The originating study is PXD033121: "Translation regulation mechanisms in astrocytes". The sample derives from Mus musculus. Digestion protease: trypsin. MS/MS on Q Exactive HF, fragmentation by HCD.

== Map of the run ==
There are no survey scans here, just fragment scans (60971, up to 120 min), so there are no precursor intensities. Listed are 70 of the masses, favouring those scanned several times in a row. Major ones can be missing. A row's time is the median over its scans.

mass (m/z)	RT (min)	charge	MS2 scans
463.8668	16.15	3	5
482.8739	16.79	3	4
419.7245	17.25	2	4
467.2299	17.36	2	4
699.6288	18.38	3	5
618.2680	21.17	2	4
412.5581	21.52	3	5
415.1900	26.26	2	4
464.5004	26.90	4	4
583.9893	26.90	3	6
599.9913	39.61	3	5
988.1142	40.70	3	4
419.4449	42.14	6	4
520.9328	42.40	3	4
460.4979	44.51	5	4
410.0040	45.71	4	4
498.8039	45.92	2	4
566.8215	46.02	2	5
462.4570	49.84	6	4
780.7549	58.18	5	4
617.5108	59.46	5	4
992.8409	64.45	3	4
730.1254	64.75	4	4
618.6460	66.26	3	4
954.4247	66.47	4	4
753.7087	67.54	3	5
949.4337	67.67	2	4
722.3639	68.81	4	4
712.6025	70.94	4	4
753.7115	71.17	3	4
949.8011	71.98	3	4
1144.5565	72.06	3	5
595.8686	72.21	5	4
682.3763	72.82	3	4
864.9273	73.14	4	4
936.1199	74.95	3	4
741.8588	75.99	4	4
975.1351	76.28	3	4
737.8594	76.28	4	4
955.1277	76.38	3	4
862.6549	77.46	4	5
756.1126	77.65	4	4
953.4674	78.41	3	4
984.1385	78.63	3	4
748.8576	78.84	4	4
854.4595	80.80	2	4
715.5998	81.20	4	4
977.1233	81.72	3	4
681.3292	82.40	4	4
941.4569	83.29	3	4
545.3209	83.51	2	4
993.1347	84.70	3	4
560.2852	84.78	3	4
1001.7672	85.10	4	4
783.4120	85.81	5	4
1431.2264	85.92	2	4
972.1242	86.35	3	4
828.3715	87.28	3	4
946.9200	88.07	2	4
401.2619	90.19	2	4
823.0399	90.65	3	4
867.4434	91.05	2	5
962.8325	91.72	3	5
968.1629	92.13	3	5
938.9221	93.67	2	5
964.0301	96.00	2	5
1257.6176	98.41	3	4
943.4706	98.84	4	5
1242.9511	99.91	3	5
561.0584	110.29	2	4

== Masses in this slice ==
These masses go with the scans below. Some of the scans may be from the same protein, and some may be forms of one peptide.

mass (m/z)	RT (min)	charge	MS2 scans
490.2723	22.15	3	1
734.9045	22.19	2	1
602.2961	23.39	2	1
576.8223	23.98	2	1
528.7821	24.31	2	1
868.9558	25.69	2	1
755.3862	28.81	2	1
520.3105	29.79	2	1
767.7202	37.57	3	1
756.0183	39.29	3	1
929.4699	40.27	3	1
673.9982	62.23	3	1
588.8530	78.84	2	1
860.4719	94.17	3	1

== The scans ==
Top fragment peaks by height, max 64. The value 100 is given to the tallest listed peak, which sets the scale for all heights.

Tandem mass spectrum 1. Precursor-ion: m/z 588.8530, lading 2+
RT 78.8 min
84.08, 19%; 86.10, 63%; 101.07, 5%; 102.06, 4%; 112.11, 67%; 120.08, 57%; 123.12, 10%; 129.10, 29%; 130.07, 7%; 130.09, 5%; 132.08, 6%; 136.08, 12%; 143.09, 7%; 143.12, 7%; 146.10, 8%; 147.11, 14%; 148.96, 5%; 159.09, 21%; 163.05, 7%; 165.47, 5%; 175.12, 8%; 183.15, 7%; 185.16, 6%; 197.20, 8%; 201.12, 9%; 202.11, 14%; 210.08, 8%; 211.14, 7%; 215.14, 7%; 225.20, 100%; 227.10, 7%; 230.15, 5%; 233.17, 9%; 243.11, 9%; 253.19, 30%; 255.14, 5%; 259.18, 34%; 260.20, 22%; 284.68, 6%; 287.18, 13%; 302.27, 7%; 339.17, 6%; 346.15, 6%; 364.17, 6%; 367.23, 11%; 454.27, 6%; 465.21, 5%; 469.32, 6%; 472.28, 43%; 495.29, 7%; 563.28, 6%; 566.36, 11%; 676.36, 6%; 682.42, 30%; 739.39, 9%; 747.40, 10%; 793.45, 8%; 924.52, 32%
Fragment matches: y1 +K at 147.11 | y2 +L at 260.20 | y4 +PD at 472.28 | y6 +PL at 682.42 | y8 +NQ at 924.52 | b2 +[Delta:H(2)C(2)]-LI at 253.19 | b3 +N at 367.23 | b4 +Q at 495.29 | y1-H2O at 129.10 | y1-NH3 at 130.09 | y4-H2O at 454.27 | y7-NH3 at 793.45 | a1 at 112.11 | a2 at 225.20 | int(PL-CO) at 183.15 | int(PL) at 211.14 | int(NQ) at 243.11 | imm K-NH3 at 84.08 | imm L/I at 86.10 | imm Q at 101.07
First choice: [Delta:H(2)C(2)]-LINQPLPDLK [fairly high, 85%] or other [very low, 15%]

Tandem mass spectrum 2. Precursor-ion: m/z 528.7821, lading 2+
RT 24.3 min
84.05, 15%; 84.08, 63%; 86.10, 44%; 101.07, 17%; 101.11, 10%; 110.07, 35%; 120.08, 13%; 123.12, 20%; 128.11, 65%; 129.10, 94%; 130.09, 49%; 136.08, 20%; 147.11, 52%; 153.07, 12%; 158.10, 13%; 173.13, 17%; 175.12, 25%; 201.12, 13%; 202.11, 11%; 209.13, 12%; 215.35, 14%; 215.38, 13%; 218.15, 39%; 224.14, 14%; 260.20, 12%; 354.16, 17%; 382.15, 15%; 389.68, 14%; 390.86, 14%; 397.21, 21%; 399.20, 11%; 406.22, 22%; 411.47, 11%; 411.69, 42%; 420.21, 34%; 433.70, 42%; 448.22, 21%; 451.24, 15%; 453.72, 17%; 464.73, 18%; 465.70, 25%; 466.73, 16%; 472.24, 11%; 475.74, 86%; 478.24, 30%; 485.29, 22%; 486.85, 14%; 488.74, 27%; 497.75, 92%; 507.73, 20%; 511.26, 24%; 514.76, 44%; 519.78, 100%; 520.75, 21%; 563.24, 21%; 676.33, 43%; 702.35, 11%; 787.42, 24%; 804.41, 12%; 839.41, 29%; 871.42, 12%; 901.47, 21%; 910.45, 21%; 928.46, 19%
Fragment matches: y1 +K at 147.11 | y2 +A at 218.15 | y6 at 787.42 | y7 +N at 901.47 | y7(2+) at 451.24 | b5 at 702.35 | b6 +H at 839.41 | b6(2+) at 420.21 | b7 +A at 910.45 | y1-H2O at 129.10 | y1-NH3 at 130.09 | y2-NH3 at 201.12 | b3-H2O at 399.20 | a1 at 128.11 | parent-H2O(2+) at 519.78 | imm E-H2O at 84.05 | imm K-NH3 at 84.08 | imm L/I at 86.10 | imm K at 101.11 | imm H at 110.07 | imm F at 120.08
First choice: [Acetyl]-LNFREHAK [fairly high, 90%]

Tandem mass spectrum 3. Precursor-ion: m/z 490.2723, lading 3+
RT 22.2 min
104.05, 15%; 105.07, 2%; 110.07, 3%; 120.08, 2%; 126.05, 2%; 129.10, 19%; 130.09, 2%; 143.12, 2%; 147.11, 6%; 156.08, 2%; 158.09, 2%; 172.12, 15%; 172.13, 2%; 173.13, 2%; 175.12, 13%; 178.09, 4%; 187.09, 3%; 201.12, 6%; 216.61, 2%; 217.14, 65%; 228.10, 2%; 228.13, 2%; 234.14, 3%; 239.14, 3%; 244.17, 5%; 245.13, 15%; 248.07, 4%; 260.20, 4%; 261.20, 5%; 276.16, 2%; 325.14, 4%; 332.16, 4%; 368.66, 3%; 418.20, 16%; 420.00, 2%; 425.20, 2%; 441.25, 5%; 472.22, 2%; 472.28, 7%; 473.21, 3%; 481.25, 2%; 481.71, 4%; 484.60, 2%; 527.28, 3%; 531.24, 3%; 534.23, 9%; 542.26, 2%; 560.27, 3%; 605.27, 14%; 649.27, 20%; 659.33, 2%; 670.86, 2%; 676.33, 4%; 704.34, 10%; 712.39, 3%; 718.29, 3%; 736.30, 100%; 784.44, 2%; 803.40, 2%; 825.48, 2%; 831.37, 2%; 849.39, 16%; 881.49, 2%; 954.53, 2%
Fragment matches: y1 +K at 147.11 | y2 +P at 244.17 | y5 +GPE at 527.28 | y7 +GK at 712.39 | y8 +L at 825.48 | y9 +E at 954.53 | y13(2+) at 670.86 | y1-H2O at 129.10 | y1-NH3 at 130.09 | parent-NH3(3+) at 484.60
First choice: KDTAVELGKGPEPK [fairly high, 90%]

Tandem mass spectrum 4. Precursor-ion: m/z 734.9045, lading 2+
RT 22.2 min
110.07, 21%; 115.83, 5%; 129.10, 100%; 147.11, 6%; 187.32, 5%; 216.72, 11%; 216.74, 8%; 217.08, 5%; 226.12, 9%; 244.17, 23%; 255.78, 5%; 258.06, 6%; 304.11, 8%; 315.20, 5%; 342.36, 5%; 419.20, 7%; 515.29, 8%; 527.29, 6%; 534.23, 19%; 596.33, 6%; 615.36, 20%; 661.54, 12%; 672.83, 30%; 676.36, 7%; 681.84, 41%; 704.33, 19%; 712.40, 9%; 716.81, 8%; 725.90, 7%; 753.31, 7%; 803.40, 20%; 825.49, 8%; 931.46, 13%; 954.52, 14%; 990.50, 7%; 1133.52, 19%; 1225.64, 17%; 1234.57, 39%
Same neutral mass as scan 3, in a different charge state and at about the same time. Shared peaks include scan 3's y1, y2, y5, y7, y8 and y9.
Fragment matches: y1 +K at 147.11 | y2 +P at 244.17 | y5 +GPE at 527.29 | y7 +GK at 712.40 | y8 +L at 825.49 | y9 +E at 954.52 | b5 at 515.29 | b12 at 1225.64 | y1-H2O at 129.10 | b2-H2O at 226.12 | parent-H2O(2+) at 725.90
First choice: KDTAVELGKGPEPK [fairly high, 90%]

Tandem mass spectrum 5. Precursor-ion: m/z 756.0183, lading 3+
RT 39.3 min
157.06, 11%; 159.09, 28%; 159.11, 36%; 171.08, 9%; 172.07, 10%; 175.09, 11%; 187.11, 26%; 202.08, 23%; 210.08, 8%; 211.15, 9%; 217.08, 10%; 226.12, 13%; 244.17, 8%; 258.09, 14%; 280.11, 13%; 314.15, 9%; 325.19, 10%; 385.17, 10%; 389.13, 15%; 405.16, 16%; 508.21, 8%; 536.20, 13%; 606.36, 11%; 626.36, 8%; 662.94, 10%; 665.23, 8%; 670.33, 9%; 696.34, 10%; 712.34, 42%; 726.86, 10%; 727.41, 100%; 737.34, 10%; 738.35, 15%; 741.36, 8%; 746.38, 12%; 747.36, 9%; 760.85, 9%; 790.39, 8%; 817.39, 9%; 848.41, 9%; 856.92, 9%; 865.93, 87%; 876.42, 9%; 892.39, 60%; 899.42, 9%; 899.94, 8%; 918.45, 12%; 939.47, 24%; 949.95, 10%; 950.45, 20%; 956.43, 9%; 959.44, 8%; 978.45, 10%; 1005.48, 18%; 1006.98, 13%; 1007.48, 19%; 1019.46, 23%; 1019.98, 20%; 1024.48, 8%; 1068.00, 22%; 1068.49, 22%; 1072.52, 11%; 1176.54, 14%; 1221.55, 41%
Fragment matches: y8 at 918.45 | y10 +EE at 1176.54 | y12(2+) +SK at 696.34 | y13(2+) +E at 760.85 | y14(2+) +I at 817.39 | y15(2+) +P at 865.93 | y16(2+) +F at 939.47 | y17(2+) +C[Carbamidomethyl] at 1019.46 | y18(2+) +P at 1068.00 | y18(3+) at 712.34 | b3 +MPC[Carbamidomethyl] at 389.13 | b4 +F at 536.20 | y15-H2O(2+) at 856.92 | a4 at 508.21 | int(PC[Carbamidomethyl]F) at 405.16
First choice: MPC[Carbamidomethyl]FPIESKEEEDKAEQAK [high, 99%]

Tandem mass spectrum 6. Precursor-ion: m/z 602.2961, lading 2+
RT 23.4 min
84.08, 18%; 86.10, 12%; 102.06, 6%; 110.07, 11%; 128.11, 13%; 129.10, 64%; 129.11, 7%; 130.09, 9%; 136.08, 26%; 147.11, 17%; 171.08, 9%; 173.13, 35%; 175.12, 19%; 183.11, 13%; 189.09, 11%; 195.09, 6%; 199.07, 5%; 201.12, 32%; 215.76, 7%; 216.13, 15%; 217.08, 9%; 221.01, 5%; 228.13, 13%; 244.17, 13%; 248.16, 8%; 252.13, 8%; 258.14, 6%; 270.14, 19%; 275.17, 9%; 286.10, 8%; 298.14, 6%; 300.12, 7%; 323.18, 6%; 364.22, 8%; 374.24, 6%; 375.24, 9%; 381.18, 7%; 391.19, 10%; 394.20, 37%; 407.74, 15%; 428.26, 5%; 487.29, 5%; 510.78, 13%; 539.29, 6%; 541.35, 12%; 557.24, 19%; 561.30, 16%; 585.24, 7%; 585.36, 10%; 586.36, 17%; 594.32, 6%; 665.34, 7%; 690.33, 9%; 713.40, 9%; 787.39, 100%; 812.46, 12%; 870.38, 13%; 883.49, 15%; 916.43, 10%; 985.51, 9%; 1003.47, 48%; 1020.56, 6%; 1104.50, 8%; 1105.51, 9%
Fragment matches: y1 +R at 175.12 | y3 +SE at 391.19 | y5 +AV at 561.30 | y6 +E at 690.33 | y7 +P at 787.39 | y7(2+) at 394.20 | y8 +E at 916.43 | y9 +S at 1003.47 | b2 +VT at 201.12 | b2-H2O at 183.11 | b3-H2O at 270.14 | a2 at 173.13 | int(AVS) at 258.14 | int(PEA) at 298.14 | imm E at 102.06 | imm R at 129.11
First choice: VTSEPEAVSER [high, 99%]

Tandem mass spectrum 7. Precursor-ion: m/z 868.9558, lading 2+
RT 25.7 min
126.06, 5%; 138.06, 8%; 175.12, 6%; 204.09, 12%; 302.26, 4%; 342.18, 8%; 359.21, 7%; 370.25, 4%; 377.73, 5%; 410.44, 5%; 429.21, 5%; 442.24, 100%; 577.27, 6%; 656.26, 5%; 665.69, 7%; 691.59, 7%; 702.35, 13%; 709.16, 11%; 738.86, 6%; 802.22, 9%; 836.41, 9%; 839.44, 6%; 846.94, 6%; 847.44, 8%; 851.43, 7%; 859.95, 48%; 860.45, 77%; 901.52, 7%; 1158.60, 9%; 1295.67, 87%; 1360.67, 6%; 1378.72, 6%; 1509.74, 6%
Fragment matches: y1 +R at 175.12 | y3 +PS at 359.21 | y8 at 901.52 | y11 +GAE at 1158.60 | y12 +H at 1295.67 | y14 +VD at 1509.74 | b4 at 442.24 | b8 at 836.41 | b13 at 1378.72 | y3-NH3 at 342.18 | y4-NH3 at 429.21 | b13-H2O at 1360.67 | parent-H2O(2+) at 859.95 | parent-NH3(2+) at 860.45
First choice: ARVDHGAEIITQSPSR [fairly high, 90%]

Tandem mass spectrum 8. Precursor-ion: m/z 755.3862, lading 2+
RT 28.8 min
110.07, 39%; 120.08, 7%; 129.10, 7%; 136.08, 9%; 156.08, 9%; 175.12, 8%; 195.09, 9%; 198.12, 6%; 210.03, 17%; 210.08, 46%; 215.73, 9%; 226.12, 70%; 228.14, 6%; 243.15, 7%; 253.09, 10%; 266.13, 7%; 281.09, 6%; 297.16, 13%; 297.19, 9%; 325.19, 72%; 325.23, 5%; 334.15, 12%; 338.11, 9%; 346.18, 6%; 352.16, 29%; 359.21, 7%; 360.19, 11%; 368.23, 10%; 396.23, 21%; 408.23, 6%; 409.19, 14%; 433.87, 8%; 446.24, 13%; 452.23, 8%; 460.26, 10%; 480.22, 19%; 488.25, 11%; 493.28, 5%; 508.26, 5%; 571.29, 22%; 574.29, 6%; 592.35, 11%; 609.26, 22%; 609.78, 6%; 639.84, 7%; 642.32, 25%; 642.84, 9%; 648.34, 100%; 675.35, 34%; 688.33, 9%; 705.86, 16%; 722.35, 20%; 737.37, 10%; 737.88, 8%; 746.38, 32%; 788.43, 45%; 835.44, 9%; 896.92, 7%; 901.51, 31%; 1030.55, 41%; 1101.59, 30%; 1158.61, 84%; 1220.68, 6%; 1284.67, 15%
Against scan 7, this peptide measures about 227.14 Da lighter. The peaks in common include that scan's y1, y3, y8 and y11. Moved by the same mass: scan 7's b8 to 609.26 (b6 here).
Fragment matches: y1 +R at 175.12 | y3 +PS at 359.21 | y4 +S at 446.24 | y5 +Q at 574.29 | y6 +T at 675.35 | y7 +I at 788.43 | y8 +I at 901.51 | y9 +E at 1030.55 | y10 +A at 1101.59 | y11 +G at 1158.61 | y12(2+) +H at 648.34 | y13(2+) +D at 705.86 | b3 +VDH at 352.16 | b4 +G at 409.19 | b5 +A at 480.22 | b6 +E at 609.26 | b7 +I at 722.35 | b8 +I at 835.44 | y11-NH3(2+) at 571.29 | y12-NH3(2+) at 639.84 | b3-H2O at 334.15 | a5 at 452.23 | parent-H2O(2+) at 746.38 | int(HG) at 195.09 | int(DH) at 253.09 | int(HGA) at 266.13 | imm H at 110.07
First choice: VDHGAEIITQSPSR [high, 99%]

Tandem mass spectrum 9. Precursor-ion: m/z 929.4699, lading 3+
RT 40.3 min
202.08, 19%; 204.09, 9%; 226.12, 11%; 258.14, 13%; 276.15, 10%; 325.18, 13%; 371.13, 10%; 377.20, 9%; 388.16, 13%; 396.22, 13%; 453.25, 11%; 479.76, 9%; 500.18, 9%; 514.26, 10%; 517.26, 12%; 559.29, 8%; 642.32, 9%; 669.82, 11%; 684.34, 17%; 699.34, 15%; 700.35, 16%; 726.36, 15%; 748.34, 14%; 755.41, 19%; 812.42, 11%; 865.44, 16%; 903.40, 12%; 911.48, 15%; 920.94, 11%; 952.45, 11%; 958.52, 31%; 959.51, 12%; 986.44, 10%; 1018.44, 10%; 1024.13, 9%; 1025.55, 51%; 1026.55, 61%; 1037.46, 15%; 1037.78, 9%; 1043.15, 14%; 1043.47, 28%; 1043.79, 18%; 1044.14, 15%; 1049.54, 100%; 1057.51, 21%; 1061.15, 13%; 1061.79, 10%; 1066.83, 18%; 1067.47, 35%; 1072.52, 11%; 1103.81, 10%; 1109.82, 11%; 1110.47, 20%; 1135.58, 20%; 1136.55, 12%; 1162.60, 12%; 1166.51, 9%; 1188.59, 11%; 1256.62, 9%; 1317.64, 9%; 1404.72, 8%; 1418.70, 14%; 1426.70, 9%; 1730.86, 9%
Fragment matches: y2 +EK at 276.15 | y8 at 958.52 | y8(2+) at 479.76 | y11 +ETE at 1317.64 | y12 +T at 1418.70 | y15(2+) +PTL at 865.44 | b2 +KE at 258.14 | b5 +TSA at 517.26 | b10 at 1057.51 | y23-NH3(2+) at 1256.62 | b11-H2O at 1136.55
First choice: KETSAPSVQEPTLTETEPQTKLDEK [fairly high, 90%]

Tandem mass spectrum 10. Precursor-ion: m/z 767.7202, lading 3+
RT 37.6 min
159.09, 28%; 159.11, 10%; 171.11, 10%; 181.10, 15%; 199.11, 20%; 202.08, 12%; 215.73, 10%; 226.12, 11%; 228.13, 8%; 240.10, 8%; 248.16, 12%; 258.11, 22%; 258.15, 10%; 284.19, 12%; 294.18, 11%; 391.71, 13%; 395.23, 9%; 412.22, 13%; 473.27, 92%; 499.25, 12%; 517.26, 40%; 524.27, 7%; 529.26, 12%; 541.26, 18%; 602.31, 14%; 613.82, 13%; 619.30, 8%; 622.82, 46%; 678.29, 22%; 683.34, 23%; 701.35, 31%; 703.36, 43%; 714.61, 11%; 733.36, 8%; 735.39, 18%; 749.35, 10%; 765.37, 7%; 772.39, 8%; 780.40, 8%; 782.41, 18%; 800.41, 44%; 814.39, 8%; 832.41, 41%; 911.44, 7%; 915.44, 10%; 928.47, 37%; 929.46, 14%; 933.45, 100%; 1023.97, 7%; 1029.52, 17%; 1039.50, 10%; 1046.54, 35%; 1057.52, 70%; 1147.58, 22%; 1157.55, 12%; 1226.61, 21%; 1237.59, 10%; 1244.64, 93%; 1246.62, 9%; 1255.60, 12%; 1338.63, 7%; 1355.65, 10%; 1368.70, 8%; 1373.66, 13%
Against scan 9, this peptide measures about 485.25 Da lighter. The peaks in common include scan 9's b2, b5 and b10. Shifted by that mass, divided by the ion's charge: that scan's y8 to 473.27 (y4 here), y11 to 832.41 (y7 here), y12 to 933.45 (y8 here), y15(2+) to 622.82 (y11(2+) here).
Fragment matches: y2 +TK at 248.16 | y4 +PQ at 473.27 | y5 +E at 602.31 | y6 +T at 703.36 | y7 +E at 832.41 | y8 +T at 933.45 | y9 +L at 1046.54 | y10 +T at 1147.58 | y11 +P at 1244.64 | y11(2+) at 622.82 | b2 +KE at 258.15 | b5 +TSA at 517.26 | b7 +PS at 701.35 | b8 +V at 800.41 | b9 +Q at 928.47 | b10 +E at 1057.52 | b10(2+) at 529.26 | b13 +PTL at 1368.70 | y4-H2O(2+) at 228.13 | y7-H2O at 814.39 | y8-H2O at 915.44 | y11-H2O at 1226.61 | y11-H2O(2+) at 613.82 | b5-H2O at 499.25 | b7-H2O at 683.34 | b8-H2O at 782.41 | b8-H2O(2+) at 391.71 | b9-NH3 at 911.44 | b10-H2O at 1039.50 | b12-H2O(2+) at 619.30 | a10 at 1029.52 | int(PT-CO) at 171.11 | int(PT-H2O) at 181.10 | int(PT) at 199.11 | int(PQ) at 226.12 | int(QE-H2O) at 240.10 | int(QE) at 258.11 | int(PSVQ) at 412.22 | int(PSVQE) at 541.26
First choice: KETSAPSVQEPTLTETEPQTK [high, 99%]

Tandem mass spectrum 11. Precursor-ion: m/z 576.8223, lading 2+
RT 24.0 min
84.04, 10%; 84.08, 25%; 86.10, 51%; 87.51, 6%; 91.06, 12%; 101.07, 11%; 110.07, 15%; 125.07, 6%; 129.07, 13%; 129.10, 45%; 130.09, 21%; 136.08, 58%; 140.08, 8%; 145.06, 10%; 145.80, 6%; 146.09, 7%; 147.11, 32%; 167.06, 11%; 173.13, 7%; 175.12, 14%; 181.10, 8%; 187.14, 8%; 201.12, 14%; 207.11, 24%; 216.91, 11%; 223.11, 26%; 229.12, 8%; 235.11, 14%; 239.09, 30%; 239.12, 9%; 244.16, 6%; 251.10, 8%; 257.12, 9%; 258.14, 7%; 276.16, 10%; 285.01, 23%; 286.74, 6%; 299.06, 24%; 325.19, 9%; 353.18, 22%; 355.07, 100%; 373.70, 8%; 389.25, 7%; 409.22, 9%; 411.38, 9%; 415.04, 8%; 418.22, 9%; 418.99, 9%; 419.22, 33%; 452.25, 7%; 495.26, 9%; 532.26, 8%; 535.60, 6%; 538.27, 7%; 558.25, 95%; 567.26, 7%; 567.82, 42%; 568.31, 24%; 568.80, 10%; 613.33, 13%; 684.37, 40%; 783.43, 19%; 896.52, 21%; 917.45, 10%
Fragment matches: y1 +K at 147.11 | y2 +E at 276.16 | y3 +L at 389.25 | y5 +SH at 613.33 | y6 +A at 684.37 | y7 +V at 783.43 | y8 +L at 896.52 | b2 +QQ at 257.12 | y1-H2O at 129.10 | y1-NH3 at 130.09 | y2-H2O at 258.14 | b2-H2O at 239.12 | b3-NH3 at 353.18 | b4-NH3 at 452.25 | b7-H2O(2+) at 373.70 | b9-NH3(2+) at 495.26 | a1 at 101.07 | parent-H2O(2+) at 567.82 | parent-NH3(2+) at 568.31 | imm E-H2O at 84.04 | imm K-NH3 at 84.08 | imm L/I at 86.10 | imm H at 110.07
First choice: QQLVASHLEK [high, 99%]

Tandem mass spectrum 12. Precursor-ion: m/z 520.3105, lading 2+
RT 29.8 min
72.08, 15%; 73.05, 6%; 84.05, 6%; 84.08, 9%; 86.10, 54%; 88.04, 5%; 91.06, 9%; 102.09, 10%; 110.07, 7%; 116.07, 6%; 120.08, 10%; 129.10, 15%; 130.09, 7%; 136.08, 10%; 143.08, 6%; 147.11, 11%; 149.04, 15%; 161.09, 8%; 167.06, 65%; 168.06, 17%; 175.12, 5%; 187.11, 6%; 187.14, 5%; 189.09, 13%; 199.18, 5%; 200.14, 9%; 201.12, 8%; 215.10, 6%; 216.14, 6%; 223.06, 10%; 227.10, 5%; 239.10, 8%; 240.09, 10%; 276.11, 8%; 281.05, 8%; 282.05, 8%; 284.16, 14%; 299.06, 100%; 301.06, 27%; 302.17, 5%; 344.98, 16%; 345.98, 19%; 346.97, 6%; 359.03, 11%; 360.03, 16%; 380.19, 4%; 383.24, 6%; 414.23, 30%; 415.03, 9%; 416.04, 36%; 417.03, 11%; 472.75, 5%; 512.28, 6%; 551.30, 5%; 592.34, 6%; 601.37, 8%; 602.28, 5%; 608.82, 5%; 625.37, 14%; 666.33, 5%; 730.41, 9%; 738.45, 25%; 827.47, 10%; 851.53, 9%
Fragment matches: y1 +K at 147.11 | y3 +HV at 383.24 | y4 +E at 512.28 | y5 +I at 625.37 | y6 +L at 738.45 | y7 +I at 851.53 | b2 +ST at 189.09 | b3 +I at 302.17 | y1-H2O at 129.10 | y1-NH3 at 130.09 | b3-H2O at 284.16 | a2 at 161.09 | int(IEH) at 380.19 | imm V at 72.08 | imm E-H2O at 84.05 | imm K-NH3 at 84.08 | imm L/I at 86.10 | imm H at 110.07
First choice: STILIEHVK [high, 99%]

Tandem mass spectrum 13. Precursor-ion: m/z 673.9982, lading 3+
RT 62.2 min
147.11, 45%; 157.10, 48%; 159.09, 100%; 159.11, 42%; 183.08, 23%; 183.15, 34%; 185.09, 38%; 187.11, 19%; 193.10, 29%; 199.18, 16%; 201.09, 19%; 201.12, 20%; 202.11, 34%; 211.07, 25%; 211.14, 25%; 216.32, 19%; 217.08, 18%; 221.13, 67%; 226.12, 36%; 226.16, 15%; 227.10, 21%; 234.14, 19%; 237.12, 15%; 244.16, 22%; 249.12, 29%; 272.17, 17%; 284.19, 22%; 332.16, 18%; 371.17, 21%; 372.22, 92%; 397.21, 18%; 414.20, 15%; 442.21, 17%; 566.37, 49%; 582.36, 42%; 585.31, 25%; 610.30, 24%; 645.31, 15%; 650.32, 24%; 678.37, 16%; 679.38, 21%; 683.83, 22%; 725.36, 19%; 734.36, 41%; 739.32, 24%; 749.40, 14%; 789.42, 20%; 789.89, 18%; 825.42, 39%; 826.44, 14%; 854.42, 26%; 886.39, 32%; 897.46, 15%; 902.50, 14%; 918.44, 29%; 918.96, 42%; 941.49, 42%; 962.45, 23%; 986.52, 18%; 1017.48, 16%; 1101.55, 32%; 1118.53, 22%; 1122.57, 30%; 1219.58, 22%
Fragment matches: y1 +K at 147.11 | y3 +PQ at 372.22 | y5 +PL at 582.36 | y8 +FQE at 986.52 | y9 +D at 1101.55 | y13(2+) at 789.89 | y14(2+) +A at 825.42 | y15(2+) +W at 918.44 | b2 +SP at 185.09 | b3 +W at 371.17 | b4 +A at 442.21 | a2 at 157.10 | imm W at 159.09
First choice: SPWASDFKDFQEPLPQK [high, 99%]

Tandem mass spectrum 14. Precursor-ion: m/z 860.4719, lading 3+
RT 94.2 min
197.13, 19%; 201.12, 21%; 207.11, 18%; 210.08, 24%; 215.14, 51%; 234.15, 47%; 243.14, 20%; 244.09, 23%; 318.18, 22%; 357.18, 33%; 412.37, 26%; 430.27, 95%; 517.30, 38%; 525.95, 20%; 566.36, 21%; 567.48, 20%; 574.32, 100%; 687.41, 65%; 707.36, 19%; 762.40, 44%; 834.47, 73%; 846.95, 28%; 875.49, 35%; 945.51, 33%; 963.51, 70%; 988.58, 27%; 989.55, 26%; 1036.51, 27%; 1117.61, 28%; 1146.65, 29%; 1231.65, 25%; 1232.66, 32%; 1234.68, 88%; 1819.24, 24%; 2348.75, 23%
Fragment matches: y2 +SK at 234.15 | y4 +PV at 430.27 | y5 +S at 517.30 | y6 +G at 574.32 | y7 +L at 687.41 | y8 +F at 834.47 | y9 +E at 963.51 | y12 +GTL at 1234.68 | b2 +EL at 243.14 | b6 at 762.40 | b7 +L at 875.49 | b8 +L at 988.58 | b9 +E at 1117.61 | b10 +N at 1231.65 | y9-H2O at 945.51 | a2 at 215.14 | int(PV) at 197.13 | int(EN) at 244.09 | int(FLG) at 318.18 | int(LEN) at 357.18 | b10 M+1 at 1232.66
First choice: ELYKEVLLENLGTLEFLGSPVSK selected as M+1 [high, 98%]

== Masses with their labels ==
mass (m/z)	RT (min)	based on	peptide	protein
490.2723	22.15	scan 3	KDTAVELGKGPEPK	Map1a
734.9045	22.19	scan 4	KDTAVELGKGPEPK	Map1a
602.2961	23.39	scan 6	VTSEPEAVSER	Map2
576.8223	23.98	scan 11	QQLVASHLEK	Dctn2
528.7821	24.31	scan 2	[Acetyl]-LNFREHAK	Map2
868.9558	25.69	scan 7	ARVDHGAEIITQSPSR	Map2
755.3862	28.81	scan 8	VDHGAEIITQSPSR	Map2
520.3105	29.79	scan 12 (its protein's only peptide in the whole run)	STILIEHVK	Zkscan16 (rests on one peptide)
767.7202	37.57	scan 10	KETSAPSVQEPTLTETEPQTK	Map2
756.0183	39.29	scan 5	MPC[Carbamidomethyl]FPIESKEEEDKAEQAK	Map2
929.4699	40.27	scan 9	KETSAPSVQEPTLTETEPQTKLDEK	Map2
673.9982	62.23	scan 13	SPWASDFKDFQEPLPQK	Map1a
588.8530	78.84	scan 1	[Delta:H(2)C(2)]-LINQPLPDLK	Map2
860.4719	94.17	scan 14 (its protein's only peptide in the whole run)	ELYKEVLLENLGTLEFLGSPVSK selected as M+1	Zkscan16 (rests on one peptide)

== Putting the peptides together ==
- Scans 1, 2, 5, 6, 7, 8, 9 and 10: 8 peptides of Microtubule-associated protein 2 (Map2, P20357). These scans cover residues 419-443, 518-528, 757-775, 1663-1672 and 1763-1786 of its 1828 residues.
- Scans 3, 4 and 13: 2 peptides of Microtubule-associated protein 1A (Map1a, Q9QYR6). These scans cover residues 1403-1416 and 1720-1736 of its 2776 residues.
- Scans 12 and 14: 2 peptides of Zinc finger with KRAB and SCAN domains 16 (Zkscan16, A2ALW2). These scans cover residues 193-215 and 691-699 of its 728 residues.